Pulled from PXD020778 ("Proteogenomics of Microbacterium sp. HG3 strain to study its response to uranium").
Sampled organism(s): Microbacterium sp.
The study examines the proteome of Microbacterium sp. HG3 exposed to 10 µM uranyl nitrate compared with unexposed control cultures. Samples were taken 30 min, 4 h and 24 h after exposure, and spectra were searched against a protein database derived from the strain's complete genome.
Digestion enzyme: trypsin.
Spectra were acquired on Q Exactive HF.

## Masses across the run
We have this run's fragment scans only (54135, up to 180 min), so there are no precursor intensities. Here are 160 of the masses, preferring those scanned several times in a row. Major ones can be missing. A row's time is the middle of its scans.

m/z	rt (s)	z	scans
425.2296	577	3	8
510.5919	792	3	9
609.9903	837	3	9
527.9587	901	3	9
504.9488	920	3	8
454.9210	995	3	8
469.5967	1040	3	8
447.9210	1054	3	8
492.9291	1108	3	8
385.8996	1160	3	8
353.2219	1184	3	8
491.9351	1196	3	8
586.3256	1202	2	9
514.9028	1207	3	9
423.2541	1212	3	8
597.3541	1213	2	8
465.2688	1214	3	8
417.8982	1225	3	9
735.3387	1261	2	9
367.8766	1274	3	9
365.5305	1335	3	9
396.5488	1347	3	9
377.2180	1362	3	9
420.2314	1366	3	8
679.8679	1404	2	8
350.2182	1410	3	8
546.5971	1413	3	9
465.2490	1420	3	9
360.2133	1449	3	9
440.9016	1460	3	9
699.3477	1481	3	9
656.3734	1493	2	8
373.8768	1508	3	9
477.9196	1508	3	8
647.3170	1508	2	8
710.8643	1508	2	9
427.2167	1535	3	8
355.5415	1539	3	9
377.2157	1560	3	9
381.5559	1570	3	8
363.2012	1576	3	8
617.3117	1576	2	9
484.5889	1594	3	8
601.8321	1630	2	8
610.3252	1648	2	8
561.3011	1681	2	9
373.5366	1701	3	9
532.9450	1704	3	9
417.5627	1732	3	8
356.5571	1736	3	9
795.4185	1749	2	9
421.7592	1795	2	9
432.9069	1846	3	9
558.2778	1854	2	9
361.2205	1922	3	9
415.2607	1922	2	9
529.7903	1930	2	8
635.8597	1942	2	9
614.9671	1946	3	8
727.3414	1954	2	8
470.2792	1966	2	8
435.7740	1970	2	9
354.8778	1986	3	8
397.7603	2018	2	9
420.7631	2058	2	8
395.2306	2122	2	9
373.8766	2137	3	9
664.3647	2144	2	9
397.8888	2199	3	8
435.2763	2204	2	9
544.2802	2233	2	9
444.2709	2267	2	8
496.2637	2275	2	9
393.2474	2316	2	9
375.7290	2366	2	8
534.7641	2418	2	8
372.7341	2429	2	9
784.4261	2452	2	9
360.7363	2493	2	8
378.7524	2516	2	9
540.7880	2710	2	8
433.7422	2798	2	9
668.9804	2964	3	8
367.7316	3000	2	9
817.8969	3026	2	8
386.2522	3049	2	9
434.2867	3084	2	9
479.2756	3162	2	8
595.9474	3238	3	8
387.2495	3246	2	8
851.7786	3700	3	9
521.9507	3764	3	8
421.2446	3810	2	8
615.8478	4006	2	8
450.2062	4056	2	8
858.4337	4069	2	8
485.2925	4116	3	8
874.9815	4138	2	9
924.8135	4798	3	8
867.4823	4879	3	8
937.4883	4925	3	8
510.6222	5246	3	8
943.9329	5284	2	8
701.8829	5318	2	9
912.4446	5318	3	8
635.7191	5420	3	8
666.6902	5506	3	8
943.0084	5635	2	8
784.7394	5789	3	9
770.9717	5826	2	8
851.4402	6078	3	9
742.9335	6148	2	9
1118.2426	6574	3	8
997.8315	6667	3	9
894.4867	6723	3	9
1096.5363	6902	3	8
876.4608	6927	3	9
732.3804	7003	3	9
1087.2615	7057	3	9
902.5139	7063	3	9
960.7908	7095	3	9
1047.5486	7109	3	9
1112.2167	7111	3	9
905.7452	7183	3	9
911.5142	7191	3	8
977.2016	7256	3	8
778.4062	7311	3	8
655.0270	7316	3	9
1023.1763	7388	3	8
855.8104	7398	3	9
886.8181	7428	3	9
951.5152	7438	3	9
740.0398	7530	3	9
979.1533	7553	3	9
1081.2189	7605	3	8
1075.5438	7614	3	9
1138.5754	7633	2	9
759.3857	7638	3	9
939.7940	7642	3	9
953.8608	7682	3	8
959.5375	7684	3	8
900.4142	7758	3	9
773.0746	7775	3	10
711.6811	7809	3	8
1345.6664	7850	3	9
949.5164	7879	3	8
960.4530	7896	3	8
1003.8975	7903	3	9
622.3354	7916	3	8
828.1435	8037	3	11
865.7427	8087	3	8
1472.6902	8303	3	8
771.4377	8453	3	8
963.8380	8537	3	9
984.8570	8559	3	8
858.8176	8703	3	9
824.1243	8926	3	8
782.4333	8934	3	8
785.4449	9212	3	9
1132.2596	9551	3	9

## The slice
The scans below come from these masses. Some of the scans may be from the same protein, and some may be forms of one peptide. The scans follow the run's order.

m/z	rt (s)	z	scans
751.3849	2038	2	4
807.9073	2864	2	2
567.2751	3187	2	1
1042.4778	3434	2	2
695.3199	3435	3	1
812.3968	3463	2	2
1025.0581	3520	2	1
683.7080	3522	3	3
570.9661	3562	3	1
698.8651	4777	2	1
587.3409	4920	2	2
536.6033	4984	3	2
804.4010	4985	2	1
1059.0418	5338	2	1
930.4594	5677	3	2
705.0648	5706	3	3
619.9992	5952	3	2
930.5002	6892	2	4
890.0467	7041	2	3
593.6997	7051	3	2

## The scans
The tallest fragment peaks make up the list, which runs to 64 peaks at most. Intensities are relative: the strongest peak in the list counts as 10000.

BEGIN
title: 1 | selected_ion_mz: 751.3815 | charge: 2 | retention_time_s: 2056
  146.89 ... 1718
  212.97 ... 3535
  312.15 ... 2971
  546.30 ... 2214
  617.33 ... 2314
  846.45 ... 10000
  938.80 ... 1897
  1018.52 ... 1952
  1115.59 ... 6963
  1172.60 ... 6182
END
Fragment ions: 846.45 y8; 1115.59 y11; 1172.60 y12; 312.15 b3-H2O; 617.33 y6; 546.30 y5; 1018.52 y10
Likeliest peptide: DTLGPTATQAGSLNR (confidence 90%)
Protein: Alanine--tRNA ligase (alaS, A0AAD3X4U3, Microbacterium maritypicum)

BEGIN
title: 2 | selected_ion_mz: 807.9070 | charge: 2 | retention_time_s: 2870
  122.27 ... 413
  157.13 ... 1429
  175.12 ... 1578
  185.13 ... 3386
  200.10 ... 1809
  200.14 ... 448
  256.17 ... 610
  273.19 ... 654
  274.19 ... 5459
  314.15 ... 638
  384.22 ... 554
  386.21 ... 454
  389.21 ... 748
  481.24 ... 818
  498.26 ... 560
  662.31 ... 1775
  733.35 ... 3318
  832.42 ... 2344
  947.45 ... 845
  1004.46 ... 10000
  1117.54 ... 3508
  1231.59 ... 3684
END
Fragment ions: 1004.46 y10; 274.19 y2; 1231.59 y12; 1117.54 y11; 185.13 b2; 733.35 y7; 832.42 y8; 200.10 internal AQ; 662.31 y6; 175.12 y1; 157.13 a2; 947.45 y9; 481.24 b5-NH3; 389.21 y3; 314.15 internal AQN; 256.17 b3; 498.26 b5; 384.22 b4
Likeliest peptide: LAAQNLGDVASADDVR (confidence 99%)
Protein: Alanine--tRNA ligase (alaS, A0AAD3X4U3, Microbacterium maritypicum)

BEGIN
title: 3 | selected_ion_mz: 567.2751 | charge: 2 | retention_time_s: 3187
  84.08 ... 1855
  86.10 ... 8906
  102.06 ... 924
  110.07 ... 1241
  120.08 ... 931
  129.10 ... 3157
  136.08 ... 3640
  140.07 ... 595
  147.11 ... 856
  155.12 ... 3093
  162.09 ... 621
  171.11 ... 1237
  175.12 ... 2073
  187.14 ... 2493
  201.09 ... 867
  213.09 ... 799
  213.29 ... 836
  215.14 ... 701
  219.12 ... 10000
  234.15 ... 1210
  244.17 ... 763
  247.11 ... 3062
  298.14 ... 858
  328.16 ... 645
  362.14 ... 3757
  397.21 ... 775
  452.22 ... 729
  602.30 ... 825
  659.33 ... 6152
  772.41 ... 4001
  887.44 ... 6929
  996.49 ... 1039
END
Fragment ions: 219.12 a2; 86.10 imm. L/I; 887.44 y8; 659.33 y6; 772.41 y7; 362.14 b3; 247.11 b2; 175.12 y1; 171.11 internal IG; 298.14 b3-CH4SO; 602.30 y5
Likeliest peptide: M[Oxidation]VDIGGPWSR (confidence 99%)
Protein: Alanine--tRNA ligase (alaS, A0AAD3X4U3, Microbacterium maritypicum)

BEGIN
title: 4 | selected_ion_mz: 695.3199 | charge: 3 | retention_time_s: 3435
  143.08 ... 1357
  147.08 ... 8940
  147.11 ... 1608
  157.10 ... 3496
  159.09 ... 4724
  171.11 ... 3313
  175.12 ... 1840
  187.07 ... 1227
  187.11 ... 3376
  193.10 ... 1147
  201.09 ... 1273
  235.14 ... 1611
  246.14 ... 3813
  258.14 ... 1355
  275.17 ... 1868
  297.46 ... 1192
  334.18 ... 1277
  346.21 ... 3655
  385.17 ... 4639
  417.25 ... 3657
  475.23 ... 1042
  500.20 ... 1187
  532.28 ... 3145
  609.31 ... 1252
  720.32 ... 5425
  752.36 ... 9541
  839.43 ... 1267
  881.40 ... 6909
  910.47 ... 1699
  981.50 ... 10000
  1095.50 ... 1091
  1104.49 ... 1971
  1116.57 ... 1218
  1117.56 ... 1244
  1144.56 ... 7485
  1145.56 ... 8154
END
Fragment ions: 752.36 y7; 881.40 y8; 720.32 b7; 385.17 internal ADPT; 417.25 y4; 346.21 y3; 171.11 b2; 532.28 y5; 1104.49 b11; 275.17 y2; 147.11 y1; 258.14 y2-NH3; 334.18 b3; 1095.50 y10
Likeliest peptide: LGYAEADPTADVEGYDAAQK (confidence 99%)
Protein: Homoserine dehydrogenase (F6W70_06435, A0AAD3ZZJ3, Microbacterium maritypicum)

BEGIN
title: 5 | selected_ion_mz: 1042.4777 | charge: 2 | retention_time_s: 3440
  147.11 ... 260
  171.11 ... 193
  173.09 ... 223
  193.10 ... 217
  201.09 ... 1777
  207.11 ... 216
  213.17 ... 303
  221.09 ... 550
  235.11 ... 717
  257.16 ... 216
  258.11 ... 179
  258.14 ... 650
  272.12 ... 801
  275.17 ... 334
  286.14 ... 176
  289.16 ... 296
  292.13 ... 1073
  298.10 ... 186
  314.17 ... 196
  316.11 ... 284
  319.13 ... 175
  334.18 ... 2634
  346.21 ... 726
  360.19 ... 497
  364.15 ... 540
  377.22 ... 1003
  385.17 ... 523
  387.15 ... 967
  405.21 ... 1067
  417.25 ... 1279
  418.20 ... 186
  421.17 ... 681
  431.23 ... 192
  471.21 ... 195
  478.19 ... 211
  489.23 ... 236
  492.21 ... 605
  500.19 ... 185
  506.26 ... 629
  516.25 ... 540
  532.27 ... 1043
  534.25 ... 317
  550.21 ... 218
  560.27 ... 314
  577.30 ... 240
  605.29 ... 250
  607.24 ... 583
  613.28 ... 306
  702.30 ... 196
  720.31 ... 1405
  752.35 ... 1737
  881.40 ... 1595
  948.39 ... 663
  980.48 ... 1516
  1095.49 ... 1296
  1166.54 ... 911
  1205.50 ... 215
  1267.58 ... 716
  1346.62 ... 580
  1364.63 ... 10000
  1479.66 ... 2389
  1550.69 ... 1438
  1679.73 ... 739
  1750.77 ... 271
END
Same neutral mass as scan 4, in a different charge state and at about the same time. Recurring here: scan 4's y1, y2, y3, y4, y5, y7, y8 and y10.
Fragment ions: 1364.63 y13; 334.18 b3; 1479.66 y14; 201.09 internal AE; 752.35 y7; 881.40 y8; 980.48 y9; 1550.69 y15; 720.31 b7; 1095.49 y10; 417.25 y4; 292.13 internal GYA; 405.21 b4; 532.27 y5; 377.22 a4; 387.15 internal AEAD; 1166.54 y11; 272.12 internal AEA; 1679.73 y16; 346.21 y3; 235.11 internal YA; 1267.58 y12; 421.17 internal GYAE; 258.14 y2-NH3; 506.26 a5; 1346.62 y13-H2O; 221.09 internal GY; 516.25 b5-H2O; 364.15 internal YAE; 385.17 internal ADPT; 275.17 y2; 534.25 b5; 613.28 internal PTADVE; 316.11 internal EAD; 1750.77 y17; 147.11 y1; 605.29 b6; 577.30 a6; 173.09 internal TA; 193.10 internal GY-CO; 257.16 y2-H2O; 207.11 internal YA-CO; 702.30 b7-H2O; 171.11 b2; 298.10 internal EAD-H2O; 286.14 internal ADV
Likeliest peptide: LGYAEADPTADVEGYDAAQK (confidence 99%)
Protein: Homoserine dehydrogenase (F6W70_06435, A0AAD3ZZJ3, Microbacterium maritypicum)

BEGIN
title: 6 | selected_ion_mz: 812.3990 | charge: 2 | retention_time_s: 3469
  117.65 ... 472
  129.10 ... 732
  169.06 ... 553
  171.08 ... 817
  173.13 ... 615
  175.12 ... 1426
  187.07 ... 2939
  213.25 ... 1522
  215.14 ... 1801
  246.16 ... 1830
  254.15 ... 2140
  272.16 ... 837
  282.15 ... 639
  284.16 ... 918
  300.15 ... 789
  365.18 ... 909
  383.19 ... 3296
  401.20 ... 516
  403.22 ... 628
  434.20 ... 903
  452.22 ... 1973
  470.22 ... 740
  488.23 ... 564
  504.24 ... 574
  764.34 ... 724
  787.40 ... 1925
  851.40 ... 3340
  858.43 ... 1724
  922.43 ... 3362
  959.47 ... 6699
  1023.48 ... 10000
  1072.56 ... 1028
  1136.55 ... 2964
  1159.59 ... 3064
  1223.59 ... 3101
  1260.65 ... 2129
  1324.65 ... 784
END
Fragment ions: 1023.48 y9; 959.47 y9-CH4SO; 922.43 y8; 851.40 y7; 383.19 b4-H2O; 1223.59 y11; 1159.59 y11-CH4SO; 1136.55 y10; 187.07 b2; 1260.65 y12-CH4SO; 787.40 y7-CH4SO; 246.16 y2; 215.14 internal IT; 858.43 y8-CH4SO; 175.12 y1; 1072.56 y10-CH4SO; 272.16 a3; 300.15 b3; 1324.65 y12; 470.22 b5-H2O; 282.15 b3-H2O; 403.22 internal TSIT; 504.24 y4; 488.23 b5; 169.06 b2-H2O; 401.20 b4
Likeliest peptide: EGITSITASM[Oxidation]IEEAR (confidence 99%)
Protein: Homoserine dehydrogenase (F6W70_06435, A0AAD3ZZJ3, Microbacterium maritypicum)

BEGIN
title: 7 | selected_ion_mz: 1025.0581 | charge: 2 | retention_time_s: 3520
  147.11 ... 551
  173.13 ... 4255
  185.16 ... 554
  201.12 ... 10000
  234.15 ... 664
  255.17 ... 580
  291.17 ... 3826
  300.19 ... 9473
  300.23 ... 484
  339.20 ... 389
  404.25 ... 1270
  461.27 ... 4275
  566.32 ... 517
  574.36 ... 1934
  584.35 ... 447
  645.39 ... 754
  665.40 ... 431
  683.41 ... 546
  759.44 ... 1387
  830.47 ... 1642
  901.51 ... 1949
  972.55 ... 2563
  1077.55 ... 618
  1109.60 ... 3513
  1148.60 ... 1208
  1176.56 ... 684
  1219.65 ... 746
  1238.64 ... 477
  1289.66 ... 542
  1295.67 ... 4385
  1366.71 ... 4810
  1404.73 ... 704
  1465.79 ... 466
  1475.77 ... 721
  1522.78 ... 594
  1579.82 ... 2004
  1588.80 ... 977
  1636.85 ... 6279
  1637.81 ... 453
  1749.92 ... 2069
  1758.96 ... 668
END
Fragment ions: 201.12 b2; 300.19 b3; 1636.85 y19; 1366.71 y15; 1295.67 y14; 461.27 y5; 173.13 a2; 291.17 y3; 1109.60 y12; 972.55 y11; 1749.92 y20; 1579.82 y18; 901.51 y10; 574.36 y6; 830.47 y9; 759.44 y8; 404.25 y4; 1148.60 b13; 645.39 y7; 1219.65 b14; 1475.77 b17; 1404.73 b16; 1758.96 b20; 234.15 y2; 1522.78 y17; 147.11 y1; 683.41 b8; 566.32 b7-H2O; 1238.64 y13; 1465.79 y16; 584.35 b7; 665.40 b8-H2O
Likeliest peptide: TVVIGGGVAGEHAAANALGLGSK (confidence 99%)
Protein: Alanine dehydrogenase (ald, A0AAJ5V9D9, Microbacterium maritypicum)

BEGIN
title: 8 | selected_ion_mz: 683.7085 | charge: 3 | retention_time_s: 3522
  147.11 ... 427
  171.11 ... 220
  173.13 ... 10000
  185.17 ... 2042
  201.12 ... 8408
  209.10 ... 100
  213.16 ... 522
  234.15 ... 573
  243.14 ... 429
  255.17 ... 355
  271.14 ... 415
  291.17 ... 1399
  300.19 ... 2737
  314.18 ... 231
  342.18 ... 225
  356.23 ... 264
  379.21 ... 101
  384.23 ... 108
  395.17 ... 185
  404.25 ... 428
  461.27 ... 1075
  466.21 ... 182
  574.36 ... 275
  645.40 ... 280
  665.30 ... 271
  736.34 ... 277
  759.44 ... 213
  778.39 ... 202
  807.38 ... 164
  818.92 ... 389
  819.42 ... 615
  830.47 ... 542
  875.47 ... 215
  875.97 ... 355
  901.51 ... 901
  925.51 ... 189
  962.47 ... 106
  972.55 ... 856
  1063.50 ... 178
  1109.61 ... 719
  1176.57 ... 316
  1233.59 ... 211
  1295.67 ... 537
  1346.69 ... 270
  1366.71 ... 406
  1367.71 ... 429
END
The same neutral mass as scan 7, at another charge and at about the same time. Shared peaks include that scan's y7, y8, y9, y10, y11, y12, y14 and y15.
Fragment ions: 173.13 a2; 201.12 b2; 300.19 b3; 185.17 internal VI-CO; 291.17 y3; 461.27 y5; 901.51 y10; 972.55 y11; 1109.61 y12; 819.42 y19^2 isotope; 234.15 y2; 830.47 y9; 1295.67 y14; 213.16 internal VI; 1367.71 y15 isotope; 404.25 y4; 147.11 y1; 271.14 internal GGGV; 1366.71 y15; 818.92 y19^2; 875.97 y20^2 isotope; 645.40 y7; 574.36 y6; 171.11 internal IG; 875.47 y20^2; 759.44 y8; 395.17 internal AGEH; 209.10 internal HA
Likeliest peptide: TVVIGGGVAGEHAAANALGLGSK (confidence 99%)
Protein: Alanine dehydrogenase (ald, A0AAJ5V9D9, Microbacterium maritypicum)

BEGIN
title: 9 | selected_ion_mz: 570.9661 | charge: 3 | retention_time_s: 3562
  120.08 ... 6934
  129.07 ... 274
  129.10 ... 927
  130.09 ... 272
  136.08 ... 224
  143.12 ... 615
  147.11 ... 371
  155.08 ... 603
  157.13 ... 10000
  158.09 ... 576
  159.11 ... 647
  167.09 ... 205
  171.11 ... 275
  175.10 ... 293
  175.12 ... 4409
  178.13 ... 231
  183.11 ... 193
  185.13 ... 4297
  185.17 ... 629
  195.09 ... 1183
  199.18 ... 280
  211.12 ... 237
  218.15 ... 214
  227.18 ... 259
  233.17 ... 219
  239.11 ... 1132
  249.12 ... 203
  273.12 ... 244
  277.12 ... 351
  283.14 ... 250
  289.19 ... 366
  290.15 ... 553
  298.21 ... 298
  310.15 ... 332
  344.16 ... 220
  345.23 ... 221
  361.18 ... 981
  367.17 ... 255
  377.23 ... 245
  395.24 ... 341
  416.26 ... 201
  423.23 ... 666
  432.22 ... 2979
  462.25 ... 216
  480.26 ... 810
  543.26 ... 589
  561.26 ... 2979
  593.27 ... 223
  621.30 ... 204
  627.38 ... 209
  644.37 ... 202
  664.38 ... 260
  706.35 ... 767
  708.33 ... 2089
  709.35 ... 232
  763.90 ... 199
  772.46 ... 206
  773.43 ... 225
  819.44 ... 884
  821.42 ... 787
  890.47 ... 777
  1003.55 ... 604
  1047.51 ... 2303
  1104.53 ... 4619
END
Fragment ions: 157.13 a2; 120.08 imm. F; 1104.53 y10; 175.12 y1; 185.13 b2; 432.22 y4; 561.26 y5; 1047.51 y9; 708.33 y6; 195.09 internal HG; 239.11 internal TH; 361.18 y3; 821.42 y7; 890.47 b9; 423.23 internal LATH; 1003.55 b10; 155.08 internal GP; 543.26 y5-H2O; 158.09 y1-NH3; 290.15 y2; 277.12 internal FE; 310.15 internal ATH; 298.21 b3; 199.18 internal LL-CO; 664.38 b7; 227.18 internal LL; 367.17 internal ATHG; 273.12 y2-NH3; 211.12 internal TH-CO; 344.16 y3-NH3; 167.09 internal HG-CO; 621.30 y11^2; 249.12 internal FE-CO
Likeliest peptide: ALLATHGPELFEAADR (confidence 99%)
Protein: Homoserine dehydrogenase (F6W70_06435, A0AAD3ZZJ3, Microbacterium maritypicum)

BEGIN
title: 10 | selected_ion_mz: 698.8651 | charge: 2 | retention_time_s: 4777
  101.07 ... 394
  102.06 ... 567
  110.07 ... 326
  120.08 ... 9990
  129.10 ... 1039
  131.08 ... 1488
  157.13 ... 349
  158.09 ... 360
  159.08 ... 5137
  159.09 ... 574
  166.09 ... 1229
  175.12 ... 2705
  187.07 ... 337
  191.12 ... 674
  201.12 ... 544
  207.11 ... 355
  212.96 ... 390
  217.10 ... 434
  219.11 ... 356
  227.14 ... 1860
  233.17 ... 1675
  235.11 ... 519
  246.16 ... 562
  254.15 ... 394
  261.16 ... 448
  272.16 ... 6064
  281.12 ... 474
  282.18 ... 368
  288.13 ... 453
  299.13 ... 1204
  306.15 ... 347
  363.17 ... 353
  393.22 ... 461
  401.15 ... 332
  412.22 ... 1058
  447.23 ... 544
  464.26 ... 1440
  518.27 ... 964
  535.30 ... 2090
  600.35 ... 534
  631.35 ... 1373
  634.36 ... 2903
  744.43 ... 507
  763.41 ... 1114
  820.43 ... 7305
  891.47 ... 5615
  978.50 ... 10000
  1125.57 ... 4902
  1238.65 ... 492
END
Fragment ions: 978.50 y10; 120.08 imm. F; 820.43 y8; 272.16 b3; 891.47 y9; 159.08 b2; 1125.57 y11; 634.36 y6; 175.12 y1; 535.30 y5; 233.17 internal LF-CO; 131.08 a2; 464.26 y4; 763.41 y7; 191.12 internal AF-CO; 102.06 imm. E; 246.16 y2; 447.23 y4-NH3; 235.11 internal FS; 1238.65 y12; 393.22 y3; 261.16 internal LF; 217.10 internal FS-H2O; 254.15 b3-H2O; 158.09 y1-NH3; 219.11 internal AF; 207.11 internal FS-CO; 363.17 internal FSAG; 187.07 internal GE
Likeliest peptide: SALFSAGEVAAFAR (confidence 99%)

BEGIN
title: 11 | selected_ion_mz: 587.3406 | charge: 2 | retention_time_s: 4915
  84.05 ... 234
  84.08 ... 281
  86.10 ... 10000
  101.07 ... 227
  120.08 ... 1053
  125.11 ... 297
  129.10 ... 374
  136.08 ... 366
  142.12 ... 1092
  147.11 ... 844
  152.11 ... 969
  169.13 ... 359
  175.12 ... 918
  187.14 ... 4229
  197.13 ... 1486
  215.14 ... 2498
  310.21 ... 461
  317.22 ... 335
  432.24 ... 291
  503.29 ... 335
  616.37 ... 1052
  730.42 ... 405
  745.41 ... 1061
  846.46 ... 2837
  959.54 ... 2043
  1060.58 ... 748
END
Fragment ions: 86.10 imm. L/I; 187.14 a2; 846.46 y8; 215.14 b2; 959.54 y9; 197.13 b2-H2O; 745.41 y7; 616.37 y6; 147.11 y1; 1060.58 y10; 310.21 b3-H2O; 129.10 y1-H2O; 317.22 y3; 503.29 y5; 432.24 y4; 84.08 imm. K-NH3; 84.05 imm. E-H2O
Likeliest peptide: LTLTELADAVK (confidence 99%)

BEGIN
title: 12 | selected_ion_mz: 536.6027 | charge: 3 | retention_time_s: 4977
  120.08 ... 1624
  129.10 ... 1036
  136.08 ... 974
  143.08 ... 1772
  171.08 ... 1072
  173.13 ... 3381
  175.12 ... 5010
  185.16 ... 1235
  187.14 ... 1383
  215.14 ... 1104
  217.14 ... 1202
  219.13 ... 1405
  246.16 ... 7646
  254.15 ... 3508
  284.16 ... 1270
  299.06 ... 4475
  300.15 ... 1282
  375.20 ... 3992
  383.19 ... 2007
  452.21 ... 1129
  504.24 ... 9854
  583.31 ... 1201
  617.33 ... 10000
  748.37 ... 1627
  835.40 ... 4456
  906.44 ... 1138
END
Relative to scan 6, the neutral mass is about 16.00 Da lighter. The peaks in common include that scan's b3, y1, y2 and y4. Moved by the same mass: scan 6's y7 to 835.40, y8 to 906.44.
Fragment ions: 617.33 y5; 504.24 y4; 246.16 y2; 175.12 y1; 835.40 y7; 375.20 y3; 383.19 b4-H2O; 748.37 y6; 187.14 internal IT-CO; 300.15 b3; 583.31 b6-H2O; 906.44 y8; 215.14 internal IT
Likeliest peptide: EGITSITASMIEEAR (confidence 99%)
Protein: Homoserine dehydrogenase (F6W70_06435, A0AAD3ZZJ3, Microbacterium maritypicum)

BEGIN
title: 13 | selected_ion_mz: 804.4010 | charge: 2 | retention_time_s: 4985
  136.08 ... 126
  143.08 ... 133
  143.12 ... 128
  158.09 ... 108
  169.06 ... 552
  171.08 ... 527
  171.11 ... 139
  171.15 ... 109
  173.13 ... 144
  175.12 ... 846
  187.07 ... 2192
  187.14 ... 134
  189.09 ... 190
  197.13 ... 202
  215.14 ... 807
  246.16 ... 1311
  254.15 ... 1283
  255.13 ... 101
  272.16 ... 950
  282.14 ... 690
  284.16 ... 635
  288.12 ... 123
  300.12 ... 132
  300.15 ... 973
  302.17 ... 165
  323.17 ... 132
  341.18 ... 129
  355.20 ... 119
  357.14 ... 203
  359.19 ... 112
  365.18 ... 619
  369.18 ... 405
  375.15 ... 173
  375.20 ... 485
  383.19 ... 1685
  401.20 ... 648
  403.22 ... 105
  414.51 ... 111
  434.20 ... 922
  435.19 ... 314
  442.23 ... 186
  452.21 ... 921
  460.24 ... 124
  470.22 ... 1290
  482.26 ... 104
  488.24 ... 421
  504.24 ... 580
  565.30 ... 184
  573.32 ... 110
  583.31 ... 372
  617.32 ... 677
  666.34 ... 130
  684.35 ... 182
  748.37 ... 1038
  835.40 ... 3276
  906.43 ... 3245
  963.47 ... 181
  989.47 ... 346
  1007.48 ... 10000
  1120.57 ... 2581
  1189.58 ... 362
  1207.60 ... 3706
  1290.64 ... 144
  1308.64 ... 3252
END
Same neutral mass as scan 12, in a different charge state and at about the same time. The peaks in common include that scan's y1, y2, y3, y4, y5, y6, y7 and y8.
Fragment ions: 1007.48 y9; 1207.60 y11; 835.40 y7; 1308.64 y12; 906.43 y8; 1120.57 y10; 187.07 b2; 383.19 b4-H2O; 246.16 y2; 470.22 b5-H2O; 748.37 y6; 300.15 b3; 272.16 a3; 175.12 y1; 215.14 internal IT; 282.14 b3-H2O; 617.32 y5; 401.20 b4; 284.16 internal ITS-H2O; 504.24 y4; 169.06 b2-H2O; 171.08 internal TS-H2O; 375.20 y3; 488.24 b5; 583.31 b6-H2O; 1189.58 y11-H2O; 989.47 y9-H2O; 197.13 internal IT-H2O; 189.09 internal TS; 684.35 b7-H2O; 302.17 internal ITS; 1290.64 y12-H2O; 171.11 internal GI; 187.14 internal IT-CO; 143.12 internal GI-CO; 460.24 a5; 359.19 internal GITS; 158.09 y1-NH3; 403.22 internal TSIT
Likeliest peptide: EGITSITASMIEEAR (confidence 99%)
Protein: Homoserine dehydrogenase (F6W70_06435, A0AAD3ZZJ3, Microbacterium maritypicum)

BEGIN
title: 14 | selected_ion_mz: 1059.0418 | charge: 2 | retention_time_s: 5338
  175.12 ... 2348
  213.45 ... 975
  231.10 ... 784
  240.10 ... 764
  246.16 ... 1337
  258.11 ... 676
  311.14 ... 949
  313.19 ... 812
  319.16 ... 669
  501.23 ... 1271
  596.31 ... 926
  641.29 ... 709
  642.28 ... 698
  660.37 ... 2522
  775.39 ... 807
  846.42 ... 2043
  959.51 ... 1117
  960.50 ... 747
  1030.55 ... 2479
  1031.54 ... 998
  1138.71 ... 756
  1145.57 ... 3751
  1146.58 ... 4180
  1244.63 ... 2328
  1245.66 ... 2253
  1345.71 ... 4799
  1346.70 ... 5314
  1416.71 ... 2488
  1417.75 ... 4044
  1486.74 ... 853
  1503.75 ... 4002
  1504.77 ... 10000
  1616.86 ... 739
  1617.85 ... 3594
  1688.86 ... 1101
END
Fragment ions: 1345.71 y13; 1146.58 y11 isotope; 1503.75 y15; 1145.57 y11; 660.37 y6; 1416.71 y14; 1030.55 y10; 175.12 y1; 1244.63 y12; 846.42 y8; 246.16 y2; 501.23 b5; 959.51 y9; 596.31 b6-H2O; 1486.74 y15-NH3; 313.19 internal QAL; 775.39 y7; 231.10 internal TE; 240.10 internal EQ-H2O; 1616.86 y16; 258.11 internal EQ
Likeliest peptide: ATEQALSATVDALADSEVVAR (confidence 99%)
Protein: Homoserine dehydrogenase (F6W70_06435, A0AAD3ZZJ3, Microbacterium maritypicum)

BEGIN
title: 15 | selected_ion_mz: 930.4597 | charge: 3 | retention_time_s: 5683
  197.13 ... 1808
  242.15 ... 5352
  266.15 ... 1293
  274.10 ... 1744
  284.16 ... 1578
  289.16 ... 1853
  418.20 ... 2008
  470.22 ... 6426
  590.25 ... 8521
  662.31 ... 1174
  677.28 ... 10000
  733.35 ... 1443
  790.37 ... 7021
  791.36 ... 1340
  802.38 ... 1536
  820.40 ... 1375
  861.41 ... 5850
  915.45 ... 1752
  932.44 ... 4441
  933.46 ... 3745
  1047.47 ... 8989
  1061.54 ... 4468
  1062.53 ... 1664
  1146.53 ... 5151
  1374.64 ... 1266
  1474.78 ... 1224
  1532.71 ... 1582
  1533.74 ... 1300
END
Fragment ions: 677.28 y6; 1047.47 y10; 590.25 y5; 790.37 y7; 470.22 internal PVSAD; 861.41 y8; 242.15 b3; 1146.53 y11; 1061.54 b11; 932.44 y9; 933.46 b10; 418.20 y3; 289.16 y2; 197.13 internal PV; 915.45 b10-H2O; 274.10 internal SAD; 1532.71 y15; 284.16 internal PVS; 802.38 b9-H2O; 733.35 b8; 820.40 b9; 266.15 internal PVS-H2O; 1374.64 y13; 662.31 b7
Likeliest peptide: AAVVSSM[Oxidation]ASLQPVSADLVDAALSGDENR (confidence 99%)

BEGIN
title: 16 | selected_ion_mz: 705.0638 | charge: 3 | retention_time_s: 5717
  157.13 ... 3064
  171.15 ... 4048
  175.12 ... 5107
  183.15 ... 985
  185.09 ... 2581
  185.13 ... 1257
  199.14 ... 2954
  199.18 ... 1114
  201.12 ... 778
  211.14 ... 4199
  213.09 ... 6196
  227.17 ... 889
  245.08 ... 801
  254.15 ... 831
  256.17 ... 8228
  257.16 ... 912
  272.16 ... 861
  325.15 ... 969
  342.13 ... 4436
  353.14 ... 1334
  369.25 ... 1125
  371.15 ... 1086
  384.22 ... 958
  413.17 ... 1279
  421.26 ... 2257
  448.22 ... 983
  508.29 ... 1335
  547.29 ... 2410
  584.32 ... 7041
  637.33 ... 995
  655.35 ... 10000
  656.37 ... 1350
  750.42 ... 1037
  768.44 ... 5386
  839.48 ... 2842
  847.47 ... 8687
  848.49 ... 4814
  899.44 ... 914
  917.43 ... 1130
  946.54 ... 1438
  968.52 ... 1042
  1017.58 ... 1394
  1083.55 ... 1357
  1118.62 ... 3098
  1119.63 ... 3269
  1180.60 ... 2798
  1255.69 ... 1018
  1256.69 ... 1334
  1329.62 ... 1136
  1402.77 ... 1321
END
Fragment ions: 847.47 y7; 256.17 b3; 584.32 b12^2; 175.12 y1; 1119.63 y10 isotope; 1118.62 y10; 946.54 y8; 1017.58 y9; 508.29 y4; 1256.69 y11 isotope; 1402.77 y12; 369.25 b4; 750.42 y6; 1255.69 y11; 637.33 y5; 272.16 internal LAS; 254.15 internal LAS-H2O
Likeliest peptide: AAILASLAFHTAVPLEAVYR (confidence 99%)
Protein: Homoserine dehydrogenase (F6W70_06435, A0AAD3ZZJ3, Microbacterium maritypicum)

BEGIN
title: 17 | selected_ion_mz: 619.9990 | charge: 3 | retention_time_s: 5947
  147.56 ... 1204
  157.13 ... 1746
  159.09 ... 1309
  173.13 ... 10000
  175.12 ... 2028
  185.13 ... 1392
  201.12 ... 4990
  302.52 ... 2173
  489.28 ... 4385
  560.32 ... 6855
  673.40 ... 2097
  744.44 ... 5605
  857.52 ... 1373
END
Fragment ions: 173.13 a2; 560.32 y6; 744.44 y8; 201.12 b2; 489.28 y5; 673.40 y7; 175.12 y1; 157.13 internal LA-CO; 185.13 internal LA; 857.52 y9; 159.09 imm. W
Likeliest peptide: SLAGAEWNTAIALASAGVR (confidence 90%)

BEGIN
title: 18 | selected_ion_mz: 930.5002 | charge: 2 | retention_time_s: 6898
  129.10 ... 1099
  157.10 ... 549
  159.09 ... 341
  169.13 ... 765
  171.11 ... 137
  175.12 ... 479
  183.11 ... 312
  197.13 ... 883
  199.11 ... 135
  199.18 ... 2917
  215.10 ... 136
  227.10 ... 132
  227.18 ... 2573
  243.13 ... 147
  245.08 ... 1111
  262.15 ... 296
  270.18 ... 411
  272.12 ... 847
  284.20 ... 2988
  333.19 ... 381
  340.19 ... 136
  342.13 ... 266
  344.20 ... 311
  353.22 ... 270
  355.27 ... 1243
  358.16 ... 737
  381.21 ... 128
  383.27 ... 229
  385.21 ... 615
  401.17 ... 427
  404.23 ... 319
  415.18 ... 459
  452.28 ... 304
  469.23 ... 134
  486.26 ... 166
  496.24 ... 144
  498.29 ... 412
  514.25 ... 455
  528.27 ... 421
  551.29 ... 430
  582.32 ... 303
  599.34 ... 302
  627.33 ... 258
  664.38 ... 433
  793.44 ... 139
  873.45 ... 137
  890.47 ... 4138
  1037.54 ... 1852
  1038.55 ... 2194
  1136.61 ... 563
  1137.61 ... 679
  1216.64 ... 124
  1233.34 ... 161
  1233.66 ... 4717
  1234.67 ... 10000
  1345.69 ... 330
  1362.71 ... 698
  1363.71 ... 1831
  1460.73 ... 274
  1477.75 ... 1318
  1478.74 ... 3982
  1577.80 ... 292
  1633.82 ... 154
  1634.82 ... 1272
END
Fragment ions: 1233.66 y11; 890.47 y8; 284.20 b3; 199.18 a2; 227.18 b2; 1038.55 y9 isotope; 1037.54 y9; 355.27 a4; 245.08 internal DE; 129.10 internal GV-CO; 197.13 internal PV; 272.12 internal GVD; 169.13 internal PV-CO; 1362.71 y12; 1137.61 y10 isotope; 385.21 internal LGVD; 1136.61 y10; 157.10 internal GV; 175.12 y1; 664.38 y6; 551.29 y5; 401.17 internal GVDE; 498.29 b5; 270.18 internal LGV; 333.19 y3; 1345.69 y12-NH3; 404.23 y4; 344.20 internal PVF; 599.34 a6; 262.15 y2; 342.13 internal DEP; 627.33 b6; 383.27 b4; 1633.82 y15; 243.13 internal EL; 171.11 internal LG; 873.45 y8-NH3; 215.10 internal VD; 340.19 internal PEL; 199.11 internal EP-CO; 227.10 internal EP; 1216.64 y11-NH3
Likeliest peptide: LLGVDEPVFPELFAASR (confidence 99%)
Protein: Alanine--tRNA ligase (alaS, A0AAD3X4U3, Microbacterium maritypicum)

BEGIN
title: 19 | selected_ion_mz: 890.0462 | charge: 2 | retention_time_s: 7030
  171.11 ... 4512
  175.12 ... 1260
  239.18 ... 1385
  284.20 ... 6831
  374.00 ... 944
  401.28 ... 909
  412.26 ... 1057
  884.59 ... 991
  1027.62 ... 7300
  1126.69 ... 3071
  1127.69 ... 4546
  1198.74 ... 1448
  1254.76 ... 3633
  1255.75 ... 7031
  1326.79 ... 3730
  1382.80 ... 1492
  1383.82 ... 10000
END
Fragment ions: 1027.62 y10; 284.20 b3; 171.11 b2; 1254.76 y13; 1126.69 y11; 1382.80 y15; 175.12 y1; 401.28 y3
Likeliest peptide: VALLGAGAVGSQVAALLLR (confidence 90%)
Protein: Homoserine dehydrogenase (F6W70_06435, A0AAD3ZZJ3, Microbacterium maritypicum)

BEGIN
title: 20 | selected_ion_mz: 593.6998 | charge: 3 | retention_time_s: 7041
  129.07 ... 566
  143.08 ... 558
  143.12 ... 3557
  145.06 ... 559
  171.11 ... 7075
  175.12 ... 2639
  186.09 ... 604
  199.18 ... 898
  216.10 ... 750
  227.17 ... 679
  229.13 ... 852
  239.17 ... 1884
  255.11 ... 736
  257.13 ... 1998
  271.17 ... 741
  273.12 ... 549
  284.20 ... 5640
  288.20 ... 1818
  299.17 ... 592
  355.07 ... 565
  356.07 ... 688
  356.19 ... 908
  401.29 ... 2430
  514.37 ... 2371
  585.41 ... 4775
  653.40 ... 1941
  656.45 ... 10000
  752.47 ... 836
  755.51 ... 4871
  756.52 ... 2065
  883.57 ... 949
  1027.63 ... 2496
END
Same neutral mass as scan 19, in a different charge state and at about the same time. The peaks in common include that scan's b2, b3, y1, y3 and y10.
Fragment ions: 656.45 y6; 171.11 b2; 284.20 b3; 755.51 y7; 585.41 y5; 143.12 a2; 175.12 y1; 1027.63 y10; 401.29 y3; 514.37 y4; 257.13 internal GAGA; 653.40 b8; 288.20 y2; 883.57 y8; 199.18 internal LL-CO; 752.47 b9; 216.10 internal SQ; 271.17 y2-NH3; 255.11 internal GSQ-H2O; 227.17 internal LL; 186.09 internal GAG; 299.17 internal QVA; 129.07 internal GA; 145.06 internal GS; 143.08 internal AA; 273.12 internal GSQ
Likeliest peptide: VALLGAGAVGSQVAALLLR (confidence 99%)
Protein: Homoserine dehydrogenase (F6W70_06435, A0AAD3ZZJ3, Microbacterium maritypicum)

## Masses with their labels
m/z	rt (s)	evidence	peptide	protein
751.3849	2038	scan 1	DTLGPTATQAGSLNR	alaS
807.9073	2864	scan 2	LAAQNLGDVASADDVR	alaS
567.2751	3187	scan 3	M[Oxidation]VDIGGPWSR	alaS
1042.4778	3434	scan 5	LGYAEADPTADVEGYDAAQK	Homoserine dehydrogenase (A0AAD3ZZJ3)
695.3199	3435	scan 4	LGYAEADPTADVEGYDAAQK	Homoserine dehydrogenase (A0AAD3ZZJ3)
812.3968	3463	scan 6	EGITSITASM[Oxidation]IEEAR	Homoserine dehydrogenase (A0AAD3ZZJ3)
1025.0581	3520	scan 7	TVVIGGGVAGEHAAANALGLGSK	ald
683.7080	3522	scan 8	TVVIGGGVAGEHAAANALGLGSK	ald
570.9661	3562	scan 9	ALLATHGPELFEAADR	Homoserine dehydrogenase (A0AAD3ZZJ3)
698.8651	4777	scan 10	SALFSAGEVAAFAR	-
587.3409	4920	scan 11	LTLTELADAVK	-
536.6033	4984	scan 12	EGITSITASMIEEAR	Homoserine dehydrogenase (A0AAD3ZZJ3)
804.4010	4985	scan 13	EGITSITASMIEEAR	Homoserine dehydrogenase (A0AAD3ZZJ3)
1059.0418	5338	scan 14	ATEQALSATVDALADSEVVAR	Homoserine dehydrogenase (A0AAD3ZZJ3)
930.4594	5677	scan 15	AAVVSSM[Oxidation]ASLQPVSADLVDAALSGDENR	-
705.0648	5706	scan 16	AAILASLAFHTAVPLEAVYR	Homoserine dehydrogenase (A0AAD3ZZJ3)
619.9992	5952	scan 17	SLAGAEWNTAIALASAGVR	-
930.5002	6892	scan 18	LLGVDEPVFPELFAASR	alaS
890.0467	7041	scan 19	VALLGAGAVGSQVAALLLR	Homoserine dehydrogenase (A0AAD3ZZJ3)
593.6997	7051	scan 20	VALLGAGAVGSQVAALLLR	Homoserine dehydrogenase (A0AAD3ZZJ3)

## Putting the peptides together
- Scans 1, 2, 3 and 18: 4 peptides of Alanine--tRNA ligase (alaS, A0AAD3X4U3, Microbacterium maritypicum). These scans cover residues 320-336, 583-597, 662-671 and 781-796 of its 886 residues.
- Scans 4, 5, 6, 9, 12, 13, 14, 16, 19 and 20: 6 peptides of Homoserine dehydrogenase (F6W70_06435, A0AAD3ZZJ3, Microbacterium maritypicum). These scans cover residues 9-27, 107-122, 187-241 and 404-424 of its 434 residues.